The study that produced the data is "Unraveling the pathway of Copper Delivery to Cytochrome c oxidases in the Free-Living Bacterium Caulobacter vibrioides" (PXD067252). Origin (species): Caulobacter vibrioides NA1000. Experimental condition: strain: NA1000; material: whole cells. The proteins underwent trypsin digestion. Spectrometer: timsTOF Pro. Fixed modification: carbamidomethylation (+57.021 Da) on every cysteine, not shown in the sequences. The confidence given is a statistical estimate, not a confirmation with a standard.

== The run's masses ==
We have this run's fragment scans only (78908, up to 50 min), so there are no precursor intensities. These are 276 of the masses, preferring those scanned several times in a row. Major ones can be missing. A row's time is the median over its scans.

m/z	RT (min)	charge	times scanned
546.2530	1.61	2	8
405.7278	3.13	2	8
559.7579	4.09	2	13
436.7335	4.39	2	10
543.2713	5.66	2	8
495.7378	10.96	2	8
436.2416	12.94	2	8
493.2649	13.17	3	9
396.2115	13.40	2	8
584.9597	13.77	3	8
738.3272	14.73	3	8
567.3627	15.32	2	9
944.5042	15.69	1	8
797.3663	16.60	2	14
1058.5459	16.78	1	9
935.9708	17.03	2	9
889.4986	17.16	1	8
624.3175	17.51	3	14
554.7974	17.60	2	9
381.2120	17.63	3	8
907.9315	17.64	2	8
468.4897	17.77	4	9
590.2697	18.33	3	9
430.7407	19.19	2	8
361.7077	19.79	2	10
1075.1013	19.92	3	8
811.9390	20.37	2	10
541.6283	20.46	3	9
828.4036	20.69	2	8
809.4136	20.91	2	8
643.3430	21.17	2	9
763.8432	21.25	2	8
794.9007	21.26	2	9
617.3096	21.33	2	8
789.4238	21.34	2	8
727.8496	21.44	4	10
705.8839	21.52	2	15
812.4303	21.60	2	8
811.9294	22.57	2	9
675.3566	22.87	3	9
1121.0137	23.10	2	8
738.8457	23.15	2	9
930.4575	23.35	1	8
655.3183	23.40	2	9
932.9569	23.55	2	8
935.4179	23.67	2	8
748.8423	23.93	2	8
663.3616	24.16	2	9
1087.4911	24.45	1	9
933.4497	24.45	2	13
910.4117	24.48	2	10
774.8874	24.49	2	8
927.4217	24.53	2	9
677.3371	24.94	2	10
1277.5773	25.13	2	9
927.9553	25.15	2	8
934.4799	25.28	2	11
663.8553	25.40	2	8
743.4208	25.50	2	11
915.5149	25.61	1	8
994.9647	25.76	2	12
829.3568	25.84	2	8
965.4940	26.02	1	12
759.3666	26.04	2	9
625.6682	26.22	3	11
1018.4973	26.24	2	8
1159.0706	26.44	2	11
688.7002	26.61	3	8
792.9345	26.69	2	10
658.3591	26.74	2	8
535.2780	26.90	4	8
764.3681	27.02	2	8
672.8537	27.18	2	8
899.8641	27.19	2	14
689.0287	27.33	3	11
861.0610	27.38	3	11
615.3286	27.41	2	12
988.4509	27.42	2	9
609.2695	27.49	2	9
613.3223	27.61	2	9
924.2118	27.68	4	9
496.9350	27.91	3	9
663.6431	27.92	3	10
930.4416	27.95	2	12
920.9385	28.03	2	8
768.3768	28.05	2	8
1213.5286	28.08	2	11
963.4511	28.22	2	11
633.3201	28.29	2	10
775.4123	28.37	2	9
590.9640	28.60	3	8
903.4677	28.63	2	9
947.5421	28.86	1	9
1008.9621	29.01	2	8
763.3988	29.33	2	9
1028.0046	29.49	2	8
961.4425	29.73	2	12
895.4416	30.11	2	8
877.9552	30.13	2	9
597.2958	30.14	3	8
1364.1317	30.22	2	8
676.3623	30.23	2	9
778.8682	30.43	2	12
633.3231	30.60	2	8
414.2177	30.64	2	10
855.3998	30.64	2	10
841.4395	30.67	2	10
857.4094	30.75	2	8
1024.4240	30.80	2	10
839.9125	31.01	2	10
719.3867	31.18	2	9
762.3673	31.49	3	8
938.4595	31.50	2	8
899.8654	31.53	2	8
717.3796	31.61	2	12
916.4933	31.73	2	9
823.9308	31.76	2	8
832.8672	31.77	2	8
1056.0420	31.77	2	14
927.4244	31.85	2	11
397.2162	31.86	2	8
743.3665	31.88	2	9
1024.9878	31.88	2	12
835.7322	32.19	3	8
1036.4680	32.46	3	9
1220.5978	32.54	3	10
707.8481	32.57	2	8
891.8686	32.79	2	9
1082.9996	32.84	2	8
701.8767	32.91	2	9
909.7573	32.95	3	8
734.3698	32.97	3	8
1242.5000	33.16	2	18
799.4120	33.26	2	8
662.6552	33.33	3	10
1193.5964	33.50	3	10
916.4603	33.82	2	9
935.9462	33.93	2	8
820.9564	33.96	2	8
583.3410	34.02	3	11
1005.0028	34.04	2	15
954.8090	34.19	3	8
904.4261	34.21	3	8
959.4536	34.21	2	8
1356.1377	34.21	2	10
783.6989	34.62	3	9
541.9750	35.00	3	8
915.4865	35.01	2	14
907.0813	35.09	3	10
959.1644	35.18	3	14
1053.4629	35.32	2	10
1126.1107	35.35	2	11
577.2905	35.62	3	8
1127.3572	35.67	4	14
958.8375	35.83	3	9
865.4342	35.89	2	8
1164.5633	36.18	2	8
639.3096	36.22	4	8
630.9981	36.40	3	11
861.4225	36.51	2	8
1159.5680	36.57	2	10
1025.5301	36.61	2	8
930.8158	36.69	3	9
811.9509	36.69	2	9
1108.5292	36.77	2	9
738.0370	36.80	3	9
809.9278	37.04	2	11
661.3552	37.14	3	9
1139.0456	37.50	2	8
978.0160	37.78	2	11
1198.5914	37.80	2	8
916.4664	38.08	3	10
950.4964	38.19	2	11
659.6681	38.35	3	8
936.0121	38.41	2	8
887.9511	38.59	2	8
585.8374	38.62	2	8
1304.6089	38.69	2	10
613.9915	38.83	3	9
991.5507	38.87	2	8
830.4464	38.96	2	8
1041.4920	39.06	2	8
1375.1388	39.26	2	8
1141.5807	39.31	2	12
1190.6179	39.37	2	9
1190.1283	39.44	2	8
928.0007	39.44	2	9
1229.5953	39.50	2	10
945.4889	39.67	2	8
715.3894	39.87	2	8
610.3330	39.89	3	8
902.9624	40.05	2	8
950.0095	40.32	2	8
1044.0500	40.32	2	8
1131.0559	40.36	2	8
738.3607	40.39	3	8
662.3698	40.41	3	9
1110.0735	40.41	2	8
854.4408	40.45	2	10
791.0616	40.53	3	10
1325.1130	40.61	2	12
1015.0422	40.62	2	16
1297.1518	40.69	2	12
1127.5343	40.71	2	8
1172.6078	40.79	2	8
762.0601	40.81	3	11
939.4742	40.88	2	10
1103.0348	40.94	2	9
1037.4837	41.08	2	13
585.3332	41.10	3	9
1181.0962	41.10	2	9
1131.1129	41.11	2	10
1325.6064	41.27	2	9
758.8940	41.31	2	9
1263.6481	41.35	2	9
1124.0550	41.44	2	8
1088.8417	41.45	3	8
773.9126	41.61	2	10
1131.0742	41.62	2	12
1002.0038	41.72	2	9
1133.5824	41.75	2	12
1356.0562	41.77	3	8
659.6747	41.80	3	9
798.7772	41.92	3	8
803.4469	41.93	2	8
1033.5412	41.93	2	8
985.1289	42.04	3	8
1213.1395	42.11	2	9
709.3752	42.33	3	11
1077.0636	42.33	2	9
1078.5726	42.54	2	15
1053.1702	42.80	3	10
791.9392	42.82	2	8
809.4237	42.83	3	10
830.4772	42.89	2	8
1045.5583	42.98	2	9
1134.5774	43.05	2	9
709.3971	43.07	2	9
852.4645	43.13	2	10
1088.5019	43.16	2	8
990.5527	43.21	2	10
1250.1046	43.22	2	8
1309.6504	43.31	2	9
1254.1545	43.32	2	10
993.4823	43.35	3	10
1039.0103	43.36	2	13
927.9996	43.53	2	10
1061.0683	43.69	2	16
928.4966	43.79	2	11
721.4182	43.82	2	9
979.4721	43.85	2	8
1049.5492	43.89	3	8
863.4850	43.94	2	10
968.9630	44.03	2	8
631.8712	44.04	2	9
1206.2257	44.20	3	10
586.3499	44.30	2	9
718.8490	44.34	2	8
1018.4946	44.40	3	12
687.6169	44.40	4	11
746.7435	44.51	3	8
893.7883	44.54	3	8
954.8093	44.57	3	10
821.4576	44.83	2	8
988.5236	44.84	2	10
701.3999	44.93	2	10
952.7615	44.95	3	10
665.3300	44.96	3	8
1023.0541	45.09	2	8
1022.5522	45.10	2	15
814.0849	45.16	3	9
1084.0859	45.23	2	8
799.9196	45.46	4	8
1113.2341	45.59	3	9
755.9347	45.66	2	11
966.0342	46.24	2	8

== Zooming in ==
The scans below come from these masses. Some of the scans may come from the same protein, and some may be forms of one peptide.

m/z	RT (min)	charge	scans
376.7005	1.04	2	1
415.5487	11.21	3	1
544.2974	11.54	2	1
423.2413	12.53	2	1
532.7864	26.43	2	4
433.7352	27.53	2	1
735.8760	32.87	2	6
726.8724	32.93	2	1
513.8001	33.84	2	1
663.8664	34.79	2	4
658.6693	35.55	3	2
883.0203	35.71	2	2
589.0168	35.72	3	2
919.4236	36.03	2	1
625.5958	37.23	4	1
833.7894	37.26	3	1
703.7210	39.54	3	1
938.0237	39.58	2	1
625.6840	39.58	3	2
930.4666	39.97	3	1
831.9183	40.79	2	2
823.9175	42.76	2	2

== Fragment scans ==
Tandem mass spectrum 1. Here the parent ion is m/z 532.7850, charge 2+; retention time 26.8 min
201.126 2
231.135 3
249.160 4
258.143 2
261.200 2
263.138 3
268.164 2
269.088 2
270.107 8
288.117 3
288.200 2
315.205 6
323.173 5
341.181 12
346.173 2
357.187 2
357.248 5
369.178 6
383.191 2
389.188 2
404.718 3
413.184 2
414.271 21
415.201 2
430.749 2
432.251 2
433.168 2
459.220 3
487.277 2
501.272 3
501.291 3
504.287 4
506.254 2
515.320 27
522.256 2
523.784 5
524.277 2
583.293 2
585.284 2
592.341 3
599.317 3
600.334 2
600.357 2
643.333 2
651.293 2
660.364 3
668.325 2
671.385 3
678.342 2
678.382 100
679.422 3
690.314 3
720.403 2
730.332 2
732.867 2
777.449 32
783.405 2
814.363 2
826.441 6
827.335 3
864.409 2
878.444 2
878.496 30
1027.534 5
Proposed sequence: GETVYTGPLK (99%)
From: ADP-heptose LPS heptosyltransferase (CCNA_01930, A0A0H3C9G5)
Fragment assignments:
201.126 2 ?
231.135 3 ?
249.160 4 y(5)-H2O++
258.143 2 ?
261.200 2 ?
263.138 3 int(VY)
268.164 2 int(GPL)
269.088 2 ?
270.107 8 b(3)-H2O
288.117 3 b(3)
288.200 2 ?
315.205 6 ?
323.173 5 ?
341.181 12 ?
346.173 2 ?
357.187 2 ?
357.248 5 y(3)
369.178 6 b(4)-H2O
383.191 2 ?
389.188 2 ?
404.718 3 ?
413.184 2 ?
414.271 21 y(4)
415.201 2 ?
430.749 2 y(8)-H2O++
432.251 2 ?
433.168 2 ?
459.220 3 ?
487.277 2 ?
501.272 3 ?
501.291 3 ?
504.287 4 ?
506.254 2 ?
515.320 27 y(5)
522.256 2 ?
523.784 5 parent-H2O++
524.277 2 parent-NH3++
583.293 2 ?
585.284 2 ?
592.341 3 ?
599.317 3 ?
600.334 2 ?
600.357 2 ?
643.333 2 ?
651.293 2 b(6)
660.364 3 y(6)-H2O
668.325 2 ?
671.385 3 ?
678.342 2 ?
678.382 100 y(6)
679.422 3 ?
690.314 3 b(7)-H2O
720.403 2 ?
730.332 2 ?
732.867 2 ?
777.449 32 y(7)
783.405 2 ?
814.363 2 ?
826.441 6 ?
827.335 3 ?
864.409 2 ?
878.444 2 ?
878.496 30 y(8)
1027.534 5 ?

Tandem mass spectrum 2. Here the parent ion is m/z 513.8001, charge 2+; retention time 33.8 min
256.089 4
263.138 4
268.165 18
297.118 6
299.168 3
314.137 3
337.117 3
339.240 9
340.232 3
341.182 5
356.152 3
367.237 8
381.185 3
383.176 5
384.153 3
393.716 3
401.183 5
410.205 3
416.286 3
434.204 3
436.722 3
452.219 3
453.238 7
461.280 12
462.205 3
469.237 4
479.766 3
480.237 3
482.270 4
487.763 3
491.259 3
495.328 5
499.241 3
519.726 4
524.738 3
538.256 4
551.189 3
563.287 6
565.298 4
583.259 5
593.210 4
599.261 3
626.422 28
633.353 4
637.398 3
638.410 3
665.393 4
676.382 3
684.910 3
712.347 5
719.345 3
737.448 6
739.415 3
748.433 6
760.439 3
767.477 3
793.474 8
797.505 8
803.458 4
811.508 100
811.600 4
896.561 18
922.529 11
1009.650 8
Proposed sequence: SQGQIPGLVK (35%)
From: Small ribosomal subunit protein uS14 (rpsN, Q9A8U0), if the peptide is right
Fragment assignments:
256.089 4 b(3)-NH3
263.138 4 ?
268.165 18 int(IPG)
297.118 6 ?
299.168 3 ?
314.137 3 ?
337.117 3 ?
339.240 9 ?
340.232 3 ?
341.182 5 ?
356.152 3 ?
367.237 8 int(PGLV)
381.185 3 ?
383.176 5 ?
384.153 3 b(4)-NH3
393.716 3 ?
401.183 5 b(4)
410.205 3 ?
416.286 3 y(4)
434.204 3 ?
436.722 3 ?
452.219 3 ?
453.238 7 ?
461.280 12 ?
462.205 3 ?
469.237 4 ?
479.766 3 ?
480.237 3 ?
482.270 4 ?
487.763 3 ?
491.259 3 ?
495.328 5 ?
499.241 3 ?
519.726 4 ?
524.738 3 ?
538.256 4 ?
551.189 3 ?
563.287 6 ?
565.298 4 ?
583.259 5 ?
593.210 4 ?
599.261 3 ?
626.422 28 y(6)
633.353 4 ?
637.398 3 ?
638.410 3 ?
665.393 4 ?
676.382 3 ?
684.910 3 ?
712.347 5 ?
719.345 3 ?
737.448 6 y(7)-NH3
739.415 3 ?
748.433 6 ?
760.439 3 ?
767.477 3 ?
793.474 8 ?
797.505 8 ?
803.458 4 ?
811.508 100 y(8)
811.600 4 ?
896.561 18 ?
922.529 11 y(9)-NH3
1009.650 8 ?

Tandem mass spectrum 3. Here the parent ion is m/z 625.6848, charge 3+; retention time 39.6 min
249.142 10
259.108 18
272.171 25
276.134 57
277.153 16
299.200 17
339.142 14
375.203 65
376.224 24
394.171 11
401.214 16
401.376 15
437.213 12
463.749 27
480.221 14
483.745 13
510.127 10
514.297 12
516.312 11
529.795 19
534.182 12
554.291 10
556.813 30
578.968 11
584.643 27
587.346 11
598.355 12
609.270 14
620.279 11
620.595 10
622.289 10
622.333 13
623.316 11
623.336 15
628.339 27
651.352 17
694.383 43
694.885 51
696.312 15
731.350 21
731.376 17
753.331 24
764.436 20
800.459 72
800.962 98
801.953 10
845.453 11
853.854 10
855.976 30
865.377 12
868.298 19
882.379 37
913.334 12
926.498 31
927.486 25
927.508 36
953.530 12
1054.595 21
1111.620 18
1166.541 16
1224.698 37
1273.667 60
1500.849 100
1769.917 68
Proposed sequence: FQVLYLGKPVESLEPR (99%)
From: Glutathione S-transferase (CCNA_01182, A0A0H3C5T7)
Fragment assignments:
249.142 10 y(4)-NH3++
259.108 18 b(2)-NH3
272.171 25 y(2)
276.134 57 b(2)
277.153 16 ?
299.200 17 ?
339.142 14 ?
375.203 65 b(3)
376.224 24 int(VLY)
394.171 11 ?
401.214 16 y(3)
401.376 15 ?
437.213 12 ?
463.749 27 y(8)++
480.221 14 ?
483.745 13 ?
510.127 10 ?
514.297 12 y(4)
516.312 11 ?
529.795 19 ?
534.182 12 ?
554.291 10 ?
556.813 30 ?
578.968 11 ?
584.643 27 ?
587.346 11 ?
598.355 12 ?
609.270 14 ?
620.279 11 ?
620.595 10 ?
622.289 10 ?
622.333 13 ?
623.316 11 ?
623.336 15 ?
628.339 27 ?
651.352 17 b(5)
694.383 43 y(12)++
694.885 51 y(12)++ isotope
696.312 15 ?
731.350 21 ?
731.376 17 ?
753.331 24 ?
764.436 20 b(6)
800.459 72 y(14)++
800.962 98 y(14)++ isotope
801.953 10 ?
845.453 11 ?
853.854 10 ?
855.976 30 y(15)-NH3++
865.377 12 ?
868.298 19 ?
882.379 37 ?
913.334 12 ?
926.498 31 y(8)
927.486 25 ?
927.508 36 y(8) isotope
953.530 12 ?
1054.595 21 y(9)
1111.620 18 y(10)
1166.541 16 ?
1224.698 37 y(11)
1273.667 60 ?
1500.849 100 y(13)
1769.917 68 ?

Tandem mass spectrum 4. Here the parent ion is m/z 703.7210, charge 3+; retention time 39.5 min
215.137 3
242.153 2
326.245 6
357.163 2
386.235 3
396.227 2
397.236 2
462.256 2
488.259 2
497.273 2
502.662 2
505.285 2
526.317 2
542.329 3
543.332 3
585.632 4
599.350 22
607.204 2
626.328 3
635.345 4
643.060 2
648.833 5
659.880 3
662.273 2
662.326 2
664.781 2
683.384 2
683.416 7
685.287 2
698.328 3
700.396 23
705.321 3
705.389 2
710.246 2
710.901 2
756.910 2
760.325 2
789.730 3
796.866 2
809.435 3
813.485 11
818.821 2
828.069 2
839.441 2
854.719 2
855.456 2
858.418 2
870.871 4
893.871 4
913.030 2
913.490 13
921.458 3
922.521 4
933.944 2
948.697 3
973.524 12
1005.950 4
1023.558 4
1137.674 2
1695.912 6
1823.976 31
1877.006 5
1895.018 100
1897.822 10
Proposed sequence: TLAGALRPGDALCLTGPLGAGK (90%)
From: tRNA threonylcarbamoyladenosine biosynthesis protein TsaE (CCNA_03648, A0A0H3CDN3)
Fragment assignments:
215.137 3 b(2)
242.153 2 ?
326.245 6 ?
357.163 2 ?
386.235 3 ?
396.227 2 b(5)-H2O
397.236 2 ?
462.256 2 ?
488.259 2 ?
497.273 2 ?
502.662 2 ?
505.285 2 ?
526.317 2 ?
542.329 3 y(6)
543.332 3 ?
585.632 4 ?
599.350 22 y(7)
607.204 2 ?
626.328 3 ?
635.345 4 ?
643.060 2 ?
648.833 5 b(13)++
659.880 3 ?
662.273 2 ?
662.326 2 ?
664.781 2 ?
683.384 2 y(8)-NH3
683.416 7 b(7)
685.287 2 ?
698.328 3 ?
700.396 23 y(8)
705.321 3 ?
705.389 2 b(14)++
710.246 2 ?
710.901 2 ?
756.910 2 ?
760.325 2 ?
789.730 3 ?
796.866 2 ?
809.435 3 ?
813.485 11 y(9)
818.821 2 ?
828.069 2 ?
839.441 2 ?
854.719 2 ?
855.456 2 ?
858.418 2 ?
870.871 4 ?
893.871 4 ?
913.030 2 ?
913.490 13 ?
921.458 3 ?
922.521 4 ?
933.944 2 ?
948.697 3 ?
973.524 12 y(10)
1005.950 4 ?
1023.558 4 b(11)
1137.674 2 ?
1695.912 6 y(17)
1823.976 31 y(19)
1877.006 5 y(20)-H2O
1895.018 100 y(20)
1897.822 10 ?

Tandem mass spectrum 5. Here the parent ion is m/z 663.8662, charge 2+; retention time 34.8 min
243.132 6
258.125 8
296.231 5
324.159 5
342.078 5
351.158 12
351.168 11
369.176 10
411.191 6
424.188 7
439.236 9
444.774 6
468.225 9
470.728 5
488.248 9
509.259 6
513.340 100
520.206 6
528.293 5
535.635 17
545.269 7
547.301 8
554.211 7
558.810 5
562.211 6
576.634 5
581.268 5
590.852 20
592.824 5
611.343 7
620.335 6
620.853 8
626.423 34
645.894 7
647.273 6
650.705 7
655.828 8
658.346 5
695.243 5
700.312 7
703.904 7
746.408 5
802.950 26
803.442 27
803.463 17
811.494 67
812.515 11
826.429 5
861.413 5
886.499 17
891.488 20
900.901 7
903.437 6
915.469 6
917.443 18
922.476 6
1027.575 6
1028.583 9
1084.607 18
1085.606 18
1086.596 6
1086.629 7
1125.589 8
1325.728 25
Proposed sequence: ELGSQ(+0.98)GQIPGLVK (80%)
From: Small ribosomal subunit protein uS14 (rpsN, Q9A8U0), if the peptide is right
Fragment assignments:
243.132 6 b(2)
258.125 8 ?
296.231 5 ?
324.159 5 ?
342.078 5 ?
351.158 12 ?
351.168 11 ?
369.176 10 b(4)-H2O
411.191 6 ?
424.188 7 ?
439.236 9 ?
444.774 6 ?
468.225 9 ?
470.728 5 ?
488.248 9 ?
509.259 6 ?
513.340 100 y(5)
520.206 6 ?
528.293 5 ?
535.635 17 ?
545.269 7 ?
547.301 8 ?
554.211 7 ?
558.810 5 ?
562.211 6 ?
576.634 5 ?
581.268 5 ?
590.852 20 ?
592.824 5 ?
611.343 7 ?
620.335 6 ?
620.853 8 ?
626.423 34 y(6)
645.894 7 ?
647.273 6 ?
650.705 7 ?
655.828 8 ?
658.346 5 ?
695.243 5 ?
700.312 7 ?
703.904 7 ?
746.408 5 ?
802.950 26 ?
803.442 27 ?
803.463 17 ?
811.494 67 y(8)
812.515 11 ?
826.429 5 ?
861.413 5 ?
886.499 17 ?
891.488 20 ?
900.901 7 ?
903.437 6 ?
915.469 6 ?
917.443 18 ?
922.476 6 ?
1027.575 6 y(10)
1028.583 9 ?
1084.607 18 y(11)
1085.606 18 y(11) isotope
1086.596 6 ?
1086.629 7 ?
1125.589 8 ?
1325.728 25 ?

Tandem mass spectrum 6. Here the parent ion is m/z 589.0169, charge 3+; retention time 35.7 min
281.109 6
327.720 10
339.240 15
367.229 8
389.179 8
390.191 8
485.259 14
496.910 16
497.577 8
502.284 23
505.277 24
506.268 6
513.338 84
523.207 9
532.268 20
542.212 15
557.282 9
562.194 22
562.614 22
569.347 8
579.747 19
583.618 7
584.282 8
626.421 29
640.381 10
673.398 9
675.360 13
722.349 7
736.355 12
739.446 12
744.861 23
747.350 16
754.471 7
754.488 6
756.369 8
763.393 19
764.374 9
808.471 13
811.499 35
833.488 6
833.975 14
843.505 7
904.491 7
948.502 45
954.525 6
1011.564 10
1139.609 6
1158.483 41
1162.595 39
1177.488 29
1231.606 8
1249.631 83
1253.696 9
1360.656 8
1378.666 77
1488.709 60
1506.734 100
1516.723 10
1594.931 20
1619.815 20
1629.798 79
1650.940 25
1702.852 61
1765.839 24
Proposed sequence: VALRELGSQGQIPGLVK (99%)
From: Small ribosomal subunit protein uS14 (rpsN, Q9A8U0)
Fragment assignments:
281.109 6 ?
327.720 10 ?
339.240 15 ?
367.229 8 ?
389.179 8 ?
390.191 8 ?
485.259 14 ?
496.910 16 ?
497.577 8 ?
502.284 23 ?
505.277 24 ?
506.268 6 ?
513.338 84 y(5)
523.207 9 ?
532.268 20 ?
542.212 15 ?
557.282 9 ?
562.194 22 ?
562.614 22 ?
569.347 8 b(5)
579.747 19 ?
583.618 7 ?
584.282 8 ?
626.421 29 y(6)
640.381 10 ?
673.398 9 ?
675.360 13 ?
722.349 7 ?
736.355 12 ?
739.446 12 b(7)
744.861 23 ?
747.350 16 ?
754.471 7 ?
754.488 6 y(7)
756.369 8 ?
763.393 19 ?
764.374 9 ?
808.471 13 b(8)-H2O
811.499 35 y(8)
833.488 6 y(16)++
833.975 14 ?
843.505 7 ?
904.491 7 ?
948.502 45 ?
954.525 6 b(9)
1011.564 10 b(10)
1139.609 6 b(11)
1158.483 41 ?
1162.595 39 ?
1177.488 29 ?
1231.606 8 ?
1249.631 83 ?
1253.696 9 ?
1360.656 8 ?
1378.666 77 ?
1488.709 60 ?
1506.734 100 ?
1516.723 10 ?
1594.931 20 y(15)
1619.815 20 ?
1629.798 79 ?
1650.940 25 ?
1702.852 61 ?
1765.839 24 ?
Probably co-isolated: M(+15.99)LQESVDALFDNGRR (3+, m/z 589.62): 502.284: y(4), 948.502: y(8), 1162.595: y(10), 1249.631: y(11), 1378.666: y(12), 1506.734: y(13), 1619.815: y(14)

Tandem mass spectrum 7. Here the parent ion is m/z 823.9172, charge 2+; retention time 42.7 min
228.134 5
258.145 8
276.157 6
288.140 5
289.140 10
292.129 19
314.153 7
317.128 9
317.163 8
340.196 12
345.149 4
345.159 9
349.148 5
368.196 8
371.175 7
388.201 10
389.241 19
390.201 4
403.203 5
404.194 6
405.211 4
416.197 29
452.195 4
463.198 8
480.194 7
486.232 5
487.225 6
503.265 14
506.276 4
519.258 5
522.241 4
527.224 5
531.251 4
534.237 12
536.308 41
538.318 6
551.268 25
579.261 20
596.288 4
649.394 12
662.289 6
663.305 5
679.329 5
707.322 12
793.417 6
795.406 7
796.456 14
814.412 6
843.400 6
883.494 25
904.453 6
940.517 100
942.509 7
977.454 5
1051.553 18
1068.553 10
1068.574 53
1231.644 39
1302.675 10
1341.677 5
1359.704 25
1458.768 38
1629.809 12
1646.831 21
Proposed sequence: GMVGAYQGSFIFLEK (99%)
From: Lipoprotein (CCNA_01534, A0A0H3C865)
Fragment assignments:
228.134 5 int(VGA)
258.145 8 y(2)-H2O
276.157 6 y(2)
288.140 5 b(3)
289.140 10 ?
292.129 19 int(YQ)
314.153 7 ?
317.128 9 ?
317.163 8 a(4)
340.196 12 ?
345.149 4 ?
345.159 9 b(4)
349.148 5 int(YQG)
368.196 8 ?
371.175 7 ?
388.201 10 a(5)
389.241 19 y(3)
390.201 4 int(FLE)
403.203 5 ?
404.194 6 ?
405.211 4 int(GSFI)
416.197 29 b(5)
452.195 4 ?
463.198 8 ?
480.194 7 ?
486.232 5 ?
487.225 6 ?
503.265 14 ?
506.276 4 ?
519.258 5 ?
522.241 4 ?
527.224 5 ?
531.251 4 ?
534.237 12 ?
536.308 41 y(4)
538.318 6 ?
551.268 25 a(6)
579.261 20 b(6)
596.288 4 ?
649.394 12 y(5)
662.289 6 ?
663.305 5 ?
679.329 5 a(7)
707.322 12 b(7)
793.417 6 ?
795.406 7 y(14)++
796.456 14 y(6)
814.412 6 ?
843.400 6 ?
883.494 25 y(7)
904.453 6 ?
940.517 100 y(8)
942.509 7 ?
977.454 5 ?
1051.553 18 y(9)-NH3
1068.553 10 ?
1068.574 53 y(9)
1231.644 39 y(10)
1302.675 10 y(11)
1341.677 5 y(12)-H2O
1359.704 25 y(12)
1458.768 38 y(13)
1629.809 12 ?
1646.831 21 parent

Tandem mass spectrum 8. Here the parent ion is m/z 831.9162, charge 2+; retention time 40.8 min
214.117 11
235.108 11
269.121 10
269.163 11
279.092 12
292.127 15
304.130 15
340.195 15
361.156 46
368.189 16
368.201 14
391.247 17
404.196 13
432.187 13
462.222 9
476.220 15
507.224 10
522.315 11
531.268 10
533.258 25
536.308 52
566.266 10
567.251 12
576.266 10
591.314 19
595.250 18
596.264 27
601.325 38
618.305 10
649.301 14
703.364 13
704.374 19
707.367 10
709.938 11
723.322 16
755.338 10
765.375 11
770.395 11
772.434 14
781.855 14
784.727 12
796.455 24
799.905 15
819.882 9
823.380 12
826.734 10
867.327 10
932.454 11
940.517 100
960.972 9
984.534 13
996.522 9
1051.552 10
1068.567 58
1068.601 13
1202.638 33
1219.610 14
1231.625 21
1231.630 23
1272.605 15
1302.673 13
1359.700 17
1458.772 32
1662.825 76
Relative to scan 7, the neutral mass is about 16.00 Da heavier. Recurring here: that scan's y(4), y(6), y(8), y(9), y(10), y(11), y(12) and y(13). Shifted by that mass: that scan's b(3) to 304.130, b(4) to 361.156, b(5) to 432.187, b(6) to 595.250, b(7) to 723.322.
Proposed sequence: GM(+15.99)VGAYQGSFIFLEK (99%)
From: Lipoprotein (CCNA_01534, A0A0H3C865)
Fragment assignments:
214.117 11 ?
235.108 11 ?
269.121 10 ?
269.163 11 ?
279.092 12 ?
292.127 15 int(GAY)
304.130 15 b(3)
340.195 15 ?
361.156 46 b(4)
368.189 16 ?
368.201 14 ?
391.247 17 ?
404.196 13 a(5)
432.187 13 b(5)
462.222 9 ?
476.220 15 ?
507.224 10 ?
522.315 11 ?
531.268 10 ?
533.258 25 ?
536.308 52 y(4)
566.266 10 ?
567.251 12 ?
576.266 10 ?
591.314 19 ?
595.250 18 b(6)
596.264 27 ?
601.325 38 ?
618.305 10 ?
649.301 14 ?
703.364 13 ?
704.374 19 ?
707.367 10 ?
709.938 11 ?
723.322 16 b(7)
755.338 10 ?
765.375 11 ?
770.395 11 ?
772.434 14 ?
781.855 14 ?
784.727 12 ?
796.455 24 y(6)
799.905 15 ?
819.882 9 ?
823.380 12 ?
826.734 10 ?
867.327 10 ?
932.454 11 ?
940.517 100 y(8)
960.972 9 ?
984.534 13 ?
996.522 9 ?
1051.552 10 y(9)-NH3
1068.567 58 y(9)
1068.601 13 ?
1202.638 33 ?
1219.610 14 ?
1231.625 21 ?
1231.630 23 y(10)
1272.605 15 ?
1302.673 13 y(11)
1359.700 17 y(12)
1458.772 32 y(13)
1662.825 76 parent

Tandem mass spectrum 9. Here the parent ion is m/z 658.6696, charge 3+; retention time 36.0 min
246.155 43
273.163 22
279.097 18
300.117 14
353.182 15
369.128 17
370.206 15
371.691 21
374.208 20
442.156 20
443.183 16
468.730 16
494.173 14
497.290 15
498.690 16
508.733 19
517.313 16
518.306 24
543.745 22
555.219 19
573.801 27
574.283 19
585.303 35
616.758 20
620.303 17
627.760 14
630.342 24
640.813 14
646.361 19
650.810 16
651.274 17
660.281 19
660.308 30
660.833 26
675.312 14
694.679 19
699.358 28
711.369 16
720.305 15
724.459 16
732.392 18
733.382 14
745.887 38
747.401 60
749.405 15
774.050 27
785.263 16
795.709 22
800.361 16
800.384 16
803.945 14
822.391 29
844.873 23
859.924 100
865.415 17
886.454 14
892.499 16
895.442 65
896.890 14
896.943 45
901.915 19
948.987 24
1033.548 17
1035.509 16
Proposed sequence: AIANDETLPLEERFEAR (90%)
From: Small ribosomal subunit protein uS14 (rpsN, Q9A8U0)
Fragment assignments:
246.155 43 y(2)
273.163 22 ?
279.097 18 ?
300.117 14 ?
353.182 15 b(4)-NH3
369.128 17 ?
370.206 15 b(4)
371.691 21 ?
374.208 20 ?
442.156 20 ?
443.183 16 ?
468.730 16 y(7)++
494.173 14 ?
497.290 15 ?
498.690 16 ?
508.733 19 ?
517.313 16 ?
518.306 24 ?
543.745 22 ?
555.219 19 ?
573.801 27 y(9)++
574.283 19 ?
585.303 35 ?
616.758 20 ?
620.303 17 ?
627.760 14 ?
630.342 24 y(10)++
640.813 14 ?
646.361 19 ?
650.810 16 ?
651.274 17 ?
660.281 19 ?
660.308 30 ?
660.833 26 ?
675.312 14 ?
694.679 19 ?
699.358 28 ?
711.369 16 ?
720.305 15 ?
724.459 16 ?
732.392 18 ?
733.382 14 ?
745.887 38 ?
747.401 60 ?
749.405 15 ?
774.050 27 ?
785.263 16 ?
795.709 22 ?
800.361 16 ?
800.384 16 ?
803.945 14 ?
822.391 29 ?
844.873 23 ?
859.924 100 y(14)++
865.415 17 ?
886.454 14 ?
892.499 16 ?
895.442 65 y(15)++
896.890 14 ?
896.943 45 ?
901.915 19 ?
948.987 24 ?
1033.548 17 ?
1035.509 16 ?

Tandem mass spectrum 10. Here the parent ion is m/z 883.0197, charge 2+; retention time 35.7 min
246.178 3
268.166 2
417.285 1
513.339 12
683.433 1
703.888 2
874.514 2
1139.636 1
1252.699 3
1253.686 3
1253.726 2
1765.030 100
Proposed sequence: VALRELGSQGQIPGLVK (90%)
From: Small ribosomal subunit protein uS14 (rpsN, Q9A8U0)
Fragment assignments:
246.178 3 y(2)
268.166 2 ?
417.285 1 ?
513.339 12 y(5)
683.433 1 ?
703.888 2 b(14)++
874.514 2 parent-NH3++
1139.636 1 b(11)
1252.699 3 b(12)
1253.686 3 ?
1253.726 2 ?
1765.030 100 parent

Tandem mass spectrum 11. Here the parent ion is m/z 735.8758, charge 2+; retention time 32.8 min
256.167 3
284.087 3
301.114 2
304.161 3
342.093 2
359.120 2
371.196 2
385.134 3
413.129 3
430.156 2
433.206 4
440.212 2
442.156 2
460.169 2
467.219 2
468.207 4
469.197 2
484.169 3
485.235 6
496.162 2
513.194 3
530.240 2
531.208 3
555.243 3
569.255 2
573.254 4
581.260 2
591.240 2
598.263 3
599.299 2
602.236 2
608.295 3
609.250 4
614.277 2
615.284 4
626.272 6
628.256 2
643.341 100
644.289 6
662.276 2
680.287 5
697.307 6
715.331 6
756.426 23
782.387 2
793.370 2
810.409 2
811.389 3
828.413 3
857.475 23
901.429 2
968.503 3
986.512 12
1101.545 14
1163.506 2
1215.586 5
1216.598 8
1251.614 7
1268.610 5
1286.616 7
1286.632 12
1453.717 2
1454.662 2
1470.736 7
Proposed sequence: AIANDETLPLEER (99%)
From: Small ribosomal subunit protein uS14 (rpsN, Q9A8U0)
Fragment assignments:
256.167 3 b(3)
284.087 3 ?
301.114 2 int(AND)
304.161 3 y(2)
342.093 2 ?
359.120 2 int(NDE)
371.196 2 ?
385.134 3 ?
413.129 3 ?
430.156 2 int(ANDE)
433.206 4 y(3)
440.212 2 ?
442.156 2 ?
460.169 2 int(NDET)
467.219 2 b(5)-H2O
468.207 4 b(5)-NH3
469.197 2 ?
484.169 3 ?
485.235 6 b(5)
496.162 2 ?
513.194 3 ?
530.240 2 ?
531.208 3 ?
555.243 3 ?
569.255 2 ?
573.254 4 ?
581.260 2 ?
591.240 2 ?
598.263 3 ?
599.299 2 y(10)-H2O++
602.236 2 ?
608.295 3 y(10)++
609.250 4 ?
614.277 2 b(6)
615.284 4 ?
626.272 6 ?
628.256 2 ?
643.341 100 y(5)
644.289 6 ?
662.276 2 ?
680.287 5 ?
697.307 6 b(7)-H2O
715.331 6 b(7)
756.426 23 y(6)
782.387 2 ?
793.370 2 ?
810.409 2 b(8)-H2O
811.389 3 b(8)-NH3
828.413 3 b(8)
857.475 23 y(7)
901.429 2 ?
968.503 3 y(8)-H2O
986.512 12 y(8)
1101.545 14 y(9)
1163.506 2 ?
1215.586 5 y(10)
1216.598 8 y(10) isotope
1251.614 7 ?
1268.610 5 y(11)-H2O
1286.616 7 y(11)
1286.632 12 ?
1453.717 2 ?
1454.662 2 ?
1470.736 7 parent

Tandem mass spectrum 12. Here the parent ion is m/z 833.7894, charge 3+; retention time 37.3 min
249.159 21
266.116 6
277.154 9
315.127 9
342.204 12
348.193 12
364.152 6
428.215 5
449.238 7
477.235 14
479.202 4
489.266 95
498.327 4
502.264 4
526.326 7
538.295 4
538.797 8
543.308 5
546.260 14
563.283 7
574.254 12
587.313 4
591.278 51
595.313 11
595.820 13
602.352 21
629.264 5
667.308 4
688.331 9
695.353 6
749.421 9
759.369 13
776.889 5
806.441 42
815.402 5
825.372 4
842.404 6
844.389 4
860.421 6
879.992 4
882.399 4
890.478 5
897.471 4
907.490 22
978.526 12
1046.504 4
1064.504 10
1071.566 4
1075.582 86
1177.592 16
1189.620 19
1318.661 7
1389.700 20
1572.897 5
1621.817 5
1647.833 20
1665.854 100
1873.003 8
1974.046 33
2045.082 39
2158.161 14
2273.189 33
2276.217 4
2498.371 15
Proposed sequence: LLDLATDGQGGPRPLTLTHPDALK (90%)
From: ADP-heptose LPS heptosyltransferase (CCNA_01930, A0A0H3C9G5)
Fragment assignments:
249.159 21 ?
266.116 6 ?
277.154 9 ?
315.127 9 ?
342.204 12 b(3)
348.193 12 ?
364.152 6 ?
428.215 5 ?
449.238 7 ?
477.235 14 ?
479.202 4 ?
489.266 95 ?
498.327 4 a(5)
502.264 4 ?
526.326 7 b(5)
538.295 4 ?
538.797 8 ?
543.308 5 y(5)
546.260 14 ?
563.283 7 ?
574.254 12 ?
587.313 4 ?
591.278 51 ?
595.313 11 ?
595.820 13 ?
602.352 21 ?
629.264 5 ?
667.308 4 ?
688.331 9 ?
695.353 6 ?
749.421 9 y(14)-H2O++
759.369 13 ?
776.889 5 ?
806.441 42 ?
815.402 5 ?
825.372 4 ?
842.404 6 ?
844.389 4 ?
860.421 6 ?
879.992 4 ?
882.399 4 ?
890.478 5 ?
897.471 4 ?
907.490 22 ?
978.526 12 y(9)-NH3
1046.504 4 ?
1064.504 10 ?
1071.566 4 ?
1075.582 86 ?
1177.592 16 ?
1189.620 19 ?
1318.661 7 ?
1389.700 20 ?
1572.897 5 y(15)
1621.817 5 ?
1647.833 20 ?
1665.854 100 ?
1873.003 8 y(18)
1974.046 33 y(19)
2045.082 39 y(20)
2158.161 14 y(21)
2273.189 33 y(22)
2276.217 4 ?
2498.371 15 ?
Probably co-isolated: LYAENPATGFLPSTGK (2+, m/z 833.43): 277.154: b(2), 348.193: b(3), 477.235: b(4), 489.266: y(5), 591.278: b(5), 602.352: y(6), 688.331: b(6), 759.369: b(7), 806.441: y(8), 860.421: b(8), 907.490: y(9), 1064.504: b(10), 1075.582: y(11), 1177.592: b(11), 1189.620: y(12), 1318.661: y(13), 1389.700: y(14)

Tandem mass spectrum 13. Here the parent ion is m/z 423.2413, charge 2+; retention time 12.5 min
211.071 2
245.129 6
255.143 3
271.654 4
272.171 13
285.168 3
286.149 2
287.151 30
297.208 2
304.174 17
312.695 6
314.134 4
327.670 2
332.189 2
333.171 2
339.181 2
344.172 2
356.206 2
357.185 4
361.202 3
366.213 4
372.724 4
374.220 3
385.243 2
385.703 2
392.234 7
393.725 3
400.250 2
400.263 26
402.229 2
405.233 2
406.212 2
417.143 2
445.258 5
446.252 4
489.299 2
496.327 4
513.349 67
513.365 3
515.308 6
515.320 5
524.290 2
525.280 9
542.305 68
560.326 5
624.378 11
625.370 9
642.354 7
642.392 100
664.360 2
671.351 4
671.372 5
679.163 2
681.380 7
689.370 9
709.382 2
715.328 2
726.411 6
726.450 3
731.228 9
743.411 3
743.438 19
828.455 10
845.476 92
Proposed sequence: FRPAAQR (98%)
From: ADP-heptose LPS heptosyltransferase (CCNA_01930, A0A0H3C9G5)
Fragment assignments:
211.071 2 ?
245.129 6 ?
255.143 3 ?
271.654 4 y(5)++
272.171 13 ?
285.168 3 y(2)-H2O
286.149 2 y(2)-NH3
287.151 30 b(2)-NH3
297.208 2 ?
304.174 17 b(2)
312.695 6 ?
314.134 4 ?
327.670 2 b(6)-NH3++
332.189 2 ?
333.171 2 ?
339.181 2 ?
344.172 2 ?
356.206 2 y(3)-H2O
357.185 4 y(3)-NH3
361.202 3 ?
366.213 4 ?
372.724 4 ?
374.220 3 y(3)
385.243 2 ?
385.703 2 ?
392.234 7 ?
393.725 3 ?
400.250 2 ?
400.263 26 ?
402.229 2 ?
405.233 2 ?
406.212 2 ?
417.143 2 ?
445.258 5 y(4)
446.252 4 ?
489.299 2 ?
496.327 4 ?
513.349 67 ?
513.365 3 ?
515.308 6 ?
515.320 5 ?
524.290 2 ?
525.280 9 y(5)-NH3
542.305 68 y(5)
560.326 5 ?
624.378 11 ?
625.370 9 ?
642.354 7 ?
642.392 100 ?
664.360 2 ?
671.351 4 ?
671.372 5 b(6)
679.163 2 ?
681.380 7 y(6)-NH3
689.370 9 ?
709.382 2 ?
715.328 2 ?
726.411 6 ?
726.450 3 ?
731.228 9 ?
743.411 3 ?
743.438 19 ?
828.455 10 ?
845.476 92 parent

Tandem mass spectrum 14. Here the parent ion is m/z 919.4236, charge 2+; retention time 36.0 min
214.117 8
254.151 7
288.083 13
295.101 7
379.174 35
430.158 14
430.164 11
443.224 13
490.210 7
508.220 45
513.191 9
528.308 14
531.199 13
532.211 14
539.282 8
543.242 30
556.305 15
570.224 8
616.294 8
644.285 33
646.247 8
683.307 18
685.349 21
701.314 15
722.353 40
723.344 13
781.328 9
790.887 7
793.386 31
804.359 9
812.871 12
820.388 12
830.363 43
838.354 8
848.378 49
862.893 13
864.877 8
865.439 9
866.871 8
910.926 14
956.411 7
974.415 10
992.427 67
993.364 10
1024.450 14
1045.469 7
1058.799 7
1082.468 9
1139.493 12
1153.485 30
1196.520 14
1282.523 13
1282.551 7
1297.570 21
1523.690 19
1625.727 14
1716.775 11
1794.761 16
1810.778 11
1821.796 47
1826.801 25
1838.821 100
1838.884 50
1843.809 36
Proposed sequence: NVTQLEECAATLEGM(+15.99)R (99%)
From: Lipoprotein (CCNA_01534, A0A0H3C865)
Fragment assignments:
214.117 8 b(2)
254.151 7 ?
288.083 13 ?
295.101 7 ?
379.174 35 y(3)
430.158 14 ?
430.164 11 ?
443.224 13 b(4)
490.210 7 y(4)-H2O
508.220 45 y(4)
513.191 9 ?
528.308 14 ?
531.199 13 ?
532.211 14 ?
539.282 8 b(5)-NH3
543.242 30 ?
556.305 15 b(5)
570.224 8 ?
616.294 8 ?
644.285 33 ?
646.247 8 ?
683.307 18 ?
685.349 21 b(6)
701.314 15 ?
722.353 40 y(6)
723.344 13 ?
781.328 9 ?
790.887 7 ?
793.386 31 y(7)
804.359 9 y(14)-NH3++
812.871 12 y(14)++
820.388 12 ?
830.363 43 ?
838.354 8 ?
848.378 49 ?
862.893 13 ?
864.877 8 ?
865.439 9 ?
866.871 8 ?
910.926 14 parent-NH3++
956.411 7 b(8)-H2O
974.415 10 b(8)
992.427 67 ?
993.364 10 ?
1024.450 14 y(9)
1045.469 7 b(9)
1058.799 7 ?
1082.468 9 ?
1139.493 12 ?
1153.485 30 y(10)
1196.520 14 ?
1282.523 13 ?
1282.551 7 y(11)
1297.570 21 ?
1523.690 19 y(13)
1625.727 14 ?
1716.775 11 ?
1794.761 16 ?
1810.778 11 ?
1821.796 47 ?
1826.801 25 ?
1838.821 100 ?
1838.884 50 ?
1843.809 36 ?

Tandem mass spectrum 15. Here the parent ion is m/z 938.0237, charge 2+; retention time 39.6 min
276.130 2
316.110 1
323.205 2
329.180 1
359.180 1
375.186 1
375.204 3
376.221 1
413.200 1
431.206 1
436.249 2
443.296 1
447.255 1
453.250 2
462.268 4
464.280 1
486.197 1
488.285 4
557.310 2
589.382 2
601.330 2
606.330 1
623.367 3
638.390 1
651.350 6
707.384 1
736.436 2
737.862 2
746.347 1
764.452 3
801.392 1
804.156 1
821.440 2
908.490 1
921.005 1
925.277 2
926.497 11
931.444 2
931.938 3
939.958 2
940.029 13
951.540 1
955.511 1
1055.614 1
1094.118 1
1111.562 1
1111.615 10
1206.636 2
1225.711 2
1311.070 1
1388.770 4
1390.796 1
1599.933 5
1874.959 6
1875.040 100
Same neutral mass as scan 3, in a different charge state and at about the same time. Recurring here: that scan's b(2), b(3), b(5), y(8) and y(10).
Proposed sequence: FQVLYLGKPVESLEPR (99%)
From: Glutathione S-transferase (CCNA_01182, A0A0H3C5T7)
Fragment assignments:
276.130 2 b(2)
316.110 1 ?
323.205 2 ?
329.180 1 ?
359.180 1 ?
375.186 1 ?
375.204 3 b(3)
376.221 1 ?
413.200 1 ?
431.206 1 ?
436.249 2 ?
443.296 1 ?
447.255 1 ?
453.250 2 ?
462.268 4 ?
464.280 1 ?
486.197 1 ?
488.285 4 b(4)
557.310 2 ?
589.382 2 ?
601.330 2 y(5)
606.330 1 ?
623.367 3 ?
638.390 1 ?
651.350 6 b(5)
707.384 1 ?
736.436 2 ?
737.862 2 ?
746.347 1 ?
764.452 3 ?
801.392 1 ?
804.156 1 ?
821.440 2 b(7)
908.490 1 y(8)-H2O
921.005 1 ?
925.277 2 ?
926.497 11 y(8)
931.444 2 ?
931.938 3 ?
939.958 2 ?
940.029 13 ?
951.540 1 ?
955.511 1 ?
1055.614 1 ?
1094.118 1 ?
1111.562 1 ?
1111.615 10 y(10)
1206.636 2 ?
1225.711 2 ?
1311.070 1 ?
1388.770 4 ?
1390.796 1 ?
1599.933 5 y(14)
1874.959 6 ?
1875.040 100 parent

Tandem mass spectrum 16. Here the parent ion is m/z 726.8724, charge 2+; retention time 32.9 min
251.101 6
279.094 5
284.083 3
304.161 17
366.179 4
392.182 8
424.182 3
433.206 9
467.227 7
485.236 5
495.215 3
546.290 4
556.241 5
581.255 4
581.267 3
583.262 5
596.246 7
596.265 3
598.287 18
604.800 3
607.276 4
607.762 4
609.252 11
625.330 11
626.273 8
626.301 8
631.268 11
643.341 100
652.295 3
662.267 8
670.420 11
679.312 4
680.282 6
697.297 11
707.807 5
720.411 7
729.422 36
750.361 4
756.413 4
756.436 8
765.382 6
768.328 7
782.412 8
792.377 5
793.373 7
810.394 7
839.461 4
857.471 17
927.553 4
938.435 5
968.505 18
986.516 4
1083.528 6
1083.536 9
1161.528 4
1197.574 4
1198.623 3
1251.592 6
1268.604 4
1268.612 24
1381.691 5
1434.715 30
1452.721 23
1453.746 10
Relative to scan 11, this peptide measures about 18.01 Da lighter. Recurring here: scan 11's b(5), y(2), y(3), y(5) and y(7). Moved by the same mass: that scan's b(6) to 596.265, b(8) to 810.394, y(8) to 968.505, y(9) to 1083.528, y(10) to 1197.574.
Proposed sequence: AIANDE(-18.01)TLPLEER (55%); else AIAND(-18.01)ETLPLEER (30%)
The peaks do not settle the modification site.
From: Small ribosomal subunit protein uS14 (rpsN, Q9A8U0)
Fragment assignments for the first candidate:
251.101 6 ?
279.094 5 ?
284.083 3 ?
304.161 17 y(2)
366.179 4 ?
392.182 8 ?
424.182 3 ?
433.206 9 y(3)
467.227 7 b(5)-H2O
485.236 5 b(5)
495.215 3 ?
546.290 4 y(4)
556.241 5 ?
581.255 4 ?
581.267 3 ?
583.262 5 ?
596.246 7 ?
596.265 3 b(6)
598.287 18 ?
604.800 3 ?
607.276 4 ?
607.762 4 ?
609.252 11 ?
625.330 11 y(5)-H2O
626.273 8 ?
626.301 8 y(11)-NH3++
631.268 11 ?
643.341 100 y(5)
652.295 3 ?
662.267 8 ?
670.420 11 ?
679.312 4 b(7)-H2O
680.282 6 b(7)-NH3
697.297 11 ?
707.807 5 ?
720.411 7 ?
729.422 36 ?
750.361 4 ?
756.413 4 ?
756.436 8 ?
765.382 6 ?
768.328 7 ?
782.412 8 ?
792.377 5 ?
793.373 7 b(8)-NH3
810.394 7 b(8)
839.461 4 y(7)-H2O
857.471 17 y(7)
927.553 4 ?
938.435 5 ?
968.505 18 y(8)
986.516 4 ?
1083.528 6 y(9)
1083.536 9 ?
1161.528 4 ?
1197.574 4 y(10)
1198.623 3 ?
1251.592 6 y(11)-NH3
1268.604 4 ?
1268.612 24 y(11)
1381.691 5 y(12)
1434.715 30 ?
1452.721 23 ?
1453.746 10 ?

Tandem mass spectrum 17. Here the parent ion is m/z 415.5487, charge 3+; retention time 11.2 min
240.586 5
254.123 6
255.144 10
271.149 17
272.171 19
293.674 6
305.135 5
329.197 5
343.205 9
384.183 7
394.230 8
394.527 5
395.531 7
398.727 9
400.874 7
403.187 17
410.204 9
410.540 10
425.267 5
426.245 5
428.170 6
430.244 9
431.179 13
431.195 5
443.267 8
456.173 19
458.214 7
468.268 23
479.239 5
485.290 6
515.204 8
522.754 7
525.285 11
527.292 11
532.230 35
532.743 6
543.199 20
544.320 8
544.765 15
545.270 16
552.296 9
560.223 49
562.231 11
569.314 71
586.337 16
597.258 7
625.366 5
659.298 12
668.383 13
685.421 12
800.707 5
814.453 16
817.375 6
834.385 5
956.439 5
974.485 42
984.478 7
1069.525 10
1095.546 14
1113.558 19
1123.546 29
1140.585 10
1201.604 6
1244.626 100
Proposed sequence: NRCEVTGRPR (99%)
From: Small ribosomal subunit protein uS14 (rpsN, Q9A8U0)
Fragment assignments:
240.586 5 ?
254.123 6 b(2)-NH3
255.144 10 y(2)-NH3
271.149 17 b(2)
272.171 19 y(2)
293.674 6 y(5)++
305.135 5 ?
329.197 5 ?
343.205 9 y(6)++
384.183 7 ?
394.230 8 ?
394.527 5 ?
395.531 7 ?
398.727 9 y(7)-H2O++
400.874 7 ?
403.187 17 a(3)
410.204 9 ?
410.540 10 ?
425.267 5 ?
426.245 5 ?
428.170 6 ?
430.244 9 ?
431.179 13 b(3)
431.195 5 ?
443.267 8 ?
456.173 19 ?
458.214 7 ?
468.268 23 y(4)-NH3
479.239 5 y(8)-NH3++
485.290 6 y(4)
515.204 8 ?
522.754 7 ?
525.285 11 ?
527.292 11 ?
532.230 35 a(4)
532.743 6 ?
543.199 20 b(4)-NH3
544.320 8 ?
544.765 15 ?
545.270 16 ?
552.296 9 ?
560.223 49 b(4)
562.231 11 ?
569.314 71 y(5)-NH3
586.337 16 y(5)
597.258 7 ?
625.366 5 ?
659.298 12 b(5)
668.383 13 y(6)-NH3
685.421 12 y(6)
800.707 5 ?
814.453 16 y(7)
817.375 6 b(7)
834.385 5 ?
956.439 5 b(8)-NH3
974.485 42 y(8)
984.478 7 ?
1069.525 10 ?
1095.546 14 ?
1113.558 19 y(9)-NH3
1123.546 29 ?
1140.585 10 ?
1201.604 6 ?
1244.626 100 parent

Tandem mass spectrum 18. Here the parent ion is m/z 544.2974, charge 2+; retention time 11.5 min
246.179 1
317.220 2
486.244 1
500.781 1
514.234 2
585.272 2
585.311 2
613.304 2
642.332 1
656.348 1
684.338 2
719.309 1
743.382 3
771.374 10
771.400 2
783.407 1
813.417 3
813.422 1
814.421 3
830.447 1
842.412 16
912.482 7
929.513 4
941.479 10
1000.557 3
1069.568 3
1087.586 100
Proposed sequence: SAVNRNEAVK (99%)
From: Small ribosomal subunit protein uS14 (rpsN, Q9A8U0)
Fragment assignments:
246.179 1 y(2)
317.220 2 y(3)
486.244 1 ?
500.781 1 y(9)++
514.234 2 int(NRNE)
585.272 2 ?
585.311 2 ?
613.304 2 ?
642.332 1 b(6)
656.348 1 ?
684.338 2 ?
719.309 1 ?
743.382 3 a(7)
771.374 10 b(7)
771.400 2 ?
783.407 1 ?
813.417 3 ?
813.422 1 y(7)-NH3
814.421 3 a(8)
830.447 1 y(7)
842.412 16 b(8)
912.482 7 y(8)-NH3
929.513 4 y(8)
941.479 10 b(9)
1000.557 3 y(9)
1069.568 3 ?
1087.586 100 parent

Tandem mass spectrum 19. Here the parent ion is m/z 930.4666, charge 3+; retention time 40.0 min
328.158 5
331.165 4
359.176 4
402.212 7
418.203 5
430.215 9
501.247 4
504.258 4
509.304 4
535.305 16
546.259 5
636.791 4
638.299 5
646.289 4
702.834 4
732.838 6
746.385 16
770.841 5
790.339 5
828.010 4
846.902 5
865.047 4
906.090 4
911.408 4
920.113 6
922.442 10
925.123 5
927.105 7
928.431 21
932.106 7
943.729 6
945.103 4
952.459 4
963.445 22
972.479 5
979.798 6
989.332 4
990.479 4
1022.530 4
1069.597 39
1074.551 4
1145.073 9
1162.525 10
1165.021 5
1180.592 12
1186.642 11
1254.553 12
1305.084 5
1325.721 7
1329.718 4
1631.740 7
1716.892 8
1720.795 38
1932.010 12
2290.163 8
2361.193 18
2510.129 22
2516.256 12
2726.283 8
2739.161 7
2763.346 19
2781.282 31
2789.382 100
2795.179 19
Proposed sequence: MAAGVANDAGPGHMLAAGGAPLLSLQQDR (90%)
From: ADP-heptose LPS heptosyltransferase (CCNA_01930, A0A0H3C9G5)
Fragment assignments:
328.158 5 ?
331.165 4 ?
359.176 4 ?
402.212 7 ?
418.203 5 y(3)
430.215 9 b(5)
501.247 4 b(6)
504.258 4 ?
509.304 4 ?
535.305 16 y(9)++
546.259 5 y(4)
636.791 4 ?
638.299 5 ?
646.289 4 ?
702.834 4 ?
732.838 6 b(16)++
746.385 16 y(6)
770.841 5 ?
790.339 5 ?
828.010 4 ?
846.902 5 ?
865.047 4 ?
906.090 4 ?
911.408 4 ?
920.113 6 ?
922.442 10 ?
925.123 5 ?
927.105 7 ?
928.431 21 ?
932.106 7 ?
943.729 6 ?
945.103 4 ?
952.459 4 ?
963.445 22 ?
972.479 5 ?
979.798 6 ?
989.332 4 ?
990.479 4 ?
1022.530 4 ?
1069.597 39 y(9)
1074.551 4 ?
1145.073 9 y(23)++
1162.525 10 ?
1165.021 5 ?
1180.592 12 y(24)++
1186.642 11 ?
1254.553 12 ?
1305.084 5 ?
1325.721 7 y(13)
1329.718 4 ?
1631.740 7 b(19)-H2O
1716.892 8 ?
1720.795 38 b(20)
1932.010 12 y(19)
2290.163 8 ?
2361.193 18 ?
2510.129 22 ?
2516.256 12 y(26)
2726.283 8 ?
2739.161 7 ?
2763.346 19 ?
2781.282 31 ?
2789.382 100 parent
2795.179 19 ?

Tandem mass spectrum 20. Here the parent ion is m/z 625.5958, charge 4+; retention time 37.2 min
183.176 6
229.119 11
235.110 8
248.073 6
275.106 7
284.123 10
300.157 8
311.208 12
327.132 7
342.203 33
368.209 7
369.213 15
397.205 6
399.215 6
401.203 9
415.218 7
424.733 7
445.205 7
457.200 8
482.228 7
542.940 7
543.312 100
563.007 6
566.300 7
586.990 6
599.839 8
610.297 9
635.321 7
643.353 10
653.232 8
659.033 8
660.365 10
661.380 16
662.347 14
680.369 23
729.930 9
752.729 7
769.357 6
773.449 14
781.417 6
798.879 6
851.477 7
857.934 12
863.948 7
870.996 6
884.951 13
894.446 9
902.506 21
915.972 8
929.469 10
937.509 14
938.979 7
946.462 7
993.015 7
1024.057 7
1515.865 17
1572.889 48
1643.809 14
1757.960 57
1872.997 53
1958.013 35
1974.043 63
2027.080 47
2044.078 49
Same neutral mass as scan 12, in a different charge state and at about the same time. Recurring here: scan 12's b(3), y(5), y(15), y(18) and y(19).
Proposed sequence: LLDLATDGQGGPRPLTLTHPDALK (90%)
From: ADP-heptose LPS heptosyltransferase (CCNA_01930, A0A0H3C9G5)
Fragment assignments:
183.176 6 ?
229.119 11 int(LD)
235.110 8 ?
248.073 6 ?
275.106 7 ?
284.123 10 int(PDA)
300.157 8 int(DLA)
311.208 12 ?
327.132 7 ?
342.203 33 b(3)
368.209 7 ?
369.213 15 ?
397.205 6 ?
399.215 6 ?
401.203 9 int(DLAT)
415.218 7 ?
424.733 7 ?
445.205 7 ?
457.200 8 ?
482.228 7 ?
542.940 7 ?
543.312 100 y(5)
563.007 6 ?
566.300 7 ?
586.990 6 ?
599.839 8 ?
610.297 9 ?
635.321 7 ?
643.353 10 ?
653.232 8 ?
659.033 8 ?
660.365 10 ?
661.380 16 ?
662.347 14 ?
680.369 23 y(6)
729.930 9 y(13)++
752.729 7 ?
769.357 6 ?
773.449 14 ?
781.417 6 y(7)
798.879 6 ?
851.477 7 b(17)-NH3++
857.934 12 ?
863.948 7 ?
870.996 6 ?
884.951 13 ?
894.446 9 ?
902.506 21 ?
915.972 8 ?
929.469 10 ?
937.509 14 ?
938.979 7 ?
946.462 7 ?
993.015 7 ?
1024.057 7 ?
1515.865 17 y(14)
1572.889 48 y(15)
1643.809 14 ?
1757.960 57 y(17)
1872.997 53 y(18)
1958.013 35 ?
1974.043 63 y(19)
2027.080 47 y(20)-H2O
2044.078 49 ?

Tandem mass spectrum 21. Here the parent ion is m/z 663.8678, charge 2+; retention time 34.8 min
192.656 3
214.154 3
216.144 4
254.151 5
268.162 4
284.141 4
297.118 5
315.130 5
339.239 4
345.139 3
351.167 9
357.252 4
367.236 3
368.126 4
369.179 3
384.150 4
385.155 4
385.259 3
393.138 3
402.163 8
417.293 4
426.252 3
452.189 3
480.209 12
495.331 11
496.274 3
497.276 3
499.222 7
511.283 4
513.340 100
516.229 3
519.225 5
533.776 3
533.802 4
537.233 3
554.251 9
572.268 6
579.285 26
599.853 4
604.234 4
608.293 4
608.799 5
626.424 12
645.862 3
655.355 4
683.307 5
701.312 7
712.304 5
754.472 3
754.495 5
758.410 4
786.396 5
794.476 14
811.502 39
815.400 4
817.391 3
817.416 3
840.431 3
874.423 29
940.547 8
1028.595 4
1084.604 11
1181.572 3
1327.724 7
Relative to scan 6, this peptide measures about 438.31 Da lighter. The peaks in common include that scan's y(5), y(6), y(7) and y(8). Shifted by that mass: that scan's b(9) to 516.229 (b(5) here), b(11) to 701.312 (b(7) here).
Proposed sequence: ELGSQ(+0.98)GQIPGLVK (99%)
From: Small ribosomal subunit protein uS14 (rpsN, Q9A8U0)
Fragment assignments:
192.656 3 ?
214.154 3 ?
216.144 4 ?
254.151 5 ?
268.162 4 ?
284.141 4 ?
297.118 5 ?
315.130 5 int(Q(+0.98)GQ)
339.239 4 ?
345.139 3 ?
351.167 9 ?
357.252 4 ?
367.236 3 int(PGLV)
368.126 4 ?
369.179 3 b(4)-H2O
384.150 4 ?
385.155 4 ?
385.259 3 ?
393.138 3 ?
402.163 8 int(SQ(+0.98)GQ)
417.293 4 ?
426.252 3 ?
452.189 3 ?
480.209 12 ?
495.331 11 ?
496.274 3 ?
497.276 3 ?
499.222 7 ?
511.283 4 ?
513.340 100 y(5)
516.229 3 b(5)
519.225 5 ?
533.776 3 ?
533.802 4 y(11)-H2O++
537.233 3 ?
554.251 9 ?
572.268 6 ?
579.285 26 ?
599.853 4 ?
604.234 4 ?
608.293 4 ?
608.799 5 ?
626.424 12 y(6)
645.862 3 ?
655.355 4 parent-NH3++
683.307 5 b(7)-H2O
701.312 7 b(7)
712.304 5 ?
754.472 3 y(7)
754.495 5 ?
758.410 4 ?
786.396 5 ?
794.476 14 y(8)-NH3
811.502 39 y(8)
815.400 4 ?
817.391 3 ?
817.416 3 ?
840.431 3 ?
874.423 29 ?
940.547 8 y(9)
1028.595 4 ?
1084.604 11 y(11)
1181.572 3 ?
1327.724 7 ?

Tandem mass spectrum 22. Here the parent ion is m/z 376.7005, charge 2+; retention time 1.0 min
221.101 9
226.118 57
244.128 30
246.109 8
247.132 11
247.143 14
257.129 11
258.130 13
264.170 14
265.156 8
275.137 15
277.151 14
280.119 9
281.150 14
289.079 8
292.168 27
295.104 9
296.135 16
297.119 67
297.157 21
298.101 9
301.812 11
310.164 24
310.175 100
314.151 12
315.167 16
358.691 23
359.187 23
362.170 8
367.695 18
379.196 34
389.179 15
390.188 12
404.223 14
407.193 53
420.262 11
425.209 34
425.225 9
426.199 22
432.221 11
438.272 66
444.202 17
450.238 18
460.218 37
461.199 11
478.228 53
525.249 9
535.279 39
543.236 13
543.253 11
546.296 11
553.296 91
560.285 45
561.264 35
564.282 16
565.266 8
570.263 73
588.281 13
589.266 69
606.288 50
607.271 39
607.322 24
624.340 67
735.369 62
Proposed sequence: unassigned

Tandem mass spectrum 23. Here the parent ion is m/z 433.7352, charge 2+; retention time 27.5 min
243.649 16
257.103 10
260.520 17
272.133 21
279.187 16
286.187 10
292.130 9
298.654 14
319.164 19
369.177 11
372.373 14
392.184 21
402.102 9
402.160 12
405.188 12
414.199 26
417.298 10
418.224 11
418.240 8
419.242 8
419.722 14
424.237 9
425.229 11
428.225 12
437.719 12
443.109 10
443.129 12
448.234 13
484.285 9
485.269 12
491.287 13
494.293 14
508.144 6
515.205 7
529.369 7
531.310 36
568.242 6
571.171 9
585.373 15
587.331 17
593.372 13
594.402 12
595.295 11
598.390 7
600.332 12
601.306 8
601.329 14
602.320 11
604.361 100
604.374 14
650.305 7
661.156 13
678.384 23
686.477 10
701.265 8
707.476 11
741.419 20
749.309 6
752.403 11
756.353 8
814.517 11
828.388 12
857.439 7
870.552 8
Proposed sequence: STFLVGDK (90%)
From: Glutathione S-transferase (CCNA_01182, A0A0H3C5T7)
Fragment assignments:
243.649 16 ?
257.103 10 ?
260.520 17 ?
272.133 21 ?
279.187 16 ?
286.187 10 ?
292.130 9 ?
298.654 14 ?
319.164 19 y(3)
369.177 11 ?
372.373 14 ?
392.184 21 ?
402.102 9 ?
402.160 12 ?
405.188 12 ?
414.199 26 ?
417.298 10 ?
418.224 11 y(4)
418.240 8 ?
419.242 8 ?
419.722 14 ?
424.237 9 ?
425.229 11 parent-NH3++
428.225 12 ?
437.719 12 ?
443.109 10 ?
443.129 12 ?
448.234 13 ?
484.285 9 ?
485.269 12 ?
491.287 13 ?
494.293 14 ?
508.144 6 ?
515.205 7 ?
529.369 7 ?
531.310 36 y(5)
568.242 6 ?
571.171 9 ?
585.373 15 ?
587.331 17 ?
593.372 13 ?
594.402 12 ?
595.295 11 ?
598.390 7 ?
600.332 12 ?
601.306 8 ?
601.329 14 ?
602.320 11 ?
604.361 100 ?
604.374 14 ?
650.305 7 ?
661.156 13 ?
678.384 23 y(6)
686.477 10 ?
701.265 8 ?
707.476 11 ?
741.419 20 ?
749.309 6 ?
752.403 11 ?
756.353 8 ?
814.517 11 ?
828.388 12 ?
857.439 7 ?
870.552 8 ?

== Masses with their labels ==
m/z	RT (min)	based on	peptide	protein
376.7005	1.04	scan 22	no label	-
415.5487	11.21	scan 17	NRCEVTGRPR	rpsN
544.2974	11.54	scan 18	SAVNRNEAVK	rpsN
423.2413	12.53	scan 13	FRPAAQR	ADP-heptose LPS heptosyltransferase (A0A0H3C9G5)
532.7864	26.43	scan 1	GETVYTGPLK	ADP-heptose LPS heptosyltransferase (A0A0H3C9G5)
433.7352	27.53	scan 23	STFLVGDK	Glutathione S-transferase (A0A0H3C5T7)
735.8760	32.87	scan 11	AIANDETLPLEER	rpsN
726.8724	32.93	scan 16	AIANDE(-18.01)TLPLEER (site uncertain)	rpsN
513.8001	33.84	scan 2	SQGQIPGLVK (only a guess)	rpsN, if the peptide is right
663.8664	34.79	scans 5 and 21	ELGSQ(+0.98)GQIPGLVK	rpsN
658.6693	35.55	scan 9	AIANDETLPLEERFEAR	rpsN
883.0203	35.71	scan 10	VALRELGSQGQIPGLVK	rpsN
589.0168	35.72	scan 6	VALRELGSQGQIPGLVK	rpsN
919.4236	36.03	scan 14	NVTQLEECAATLEGM(+15.99)R	Lipoprotein (A0A0H3C865)
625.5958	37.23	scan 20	LLDLATDGQGGPRPLTLTHPDALK	ADP-heptose LPS heptosyltransferase (A0A0H3C9G5)
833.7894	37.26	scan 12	LLDLATDGQGGPRPLTLTHPDALK	ADP-heptose LPS heptosyltransferase (A0A0H3C9G5)
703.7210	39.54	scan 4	TLAGALRPGDALCLTGPLGAGK	tRNA threonylcarbamoyladenosine biosynthesis protein TsaE (A0A0H3CDN3)
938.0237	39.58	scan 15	FQVLYLGKPVESLEPR	Glutathione S-transferase (A0A0H3C5T7)
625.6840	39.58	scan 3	FQVLYLGKPVESLEPR	Glutathione S-transferase (A0A0H3C5T7)
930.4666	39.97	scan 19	MAAGVANDAGPGHMLAAGGAPLLSLQQDR	ADP-heptose LPS heptosyltransferase (A0A0H3C9G5)
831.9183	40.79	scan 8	GM(+15.99)VGAYQGSFIFLEK	Lipoprotein (A0A0H3C865)
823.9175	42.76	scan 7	GMVGAYQGSFIFLEK	Lipoprotein (A0A0H3C865)

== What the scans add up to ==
- Scans 1, 12, 13, 19 and 20: 4 peptides of ADP-heptose LPS heptosyltransferase (CCNA_01930, A0A0H3C9G5). These scans cover residues 43-52, 134-157, 250-278 and 284-290 of its 323 residues.
- Scans 3, 15 and 23: 2 peptides of Glutathione S-transferase (CCNA_01182, A0A0H3C5T7). These scans cover residues 114-129 and 148-155 of its 197 residues.
- Scans 6, 9, 10, 11, 16, 17, 18 and 21: 6 peptides of Small ribosomal subunit protein uS14 (rpsN, Q9A8U0). These scans cover residues 5-14, 29-45, 62-71 and 82-98 of its 101 residues. Scans 2 and 5 may belong here too.
- Scans 7, 8 and 14: 2 peptides of Lipoprotein (CCNA_01534, A0A0H3C865). These scans cover residues 53-68 and 81-95 of its 132 residues.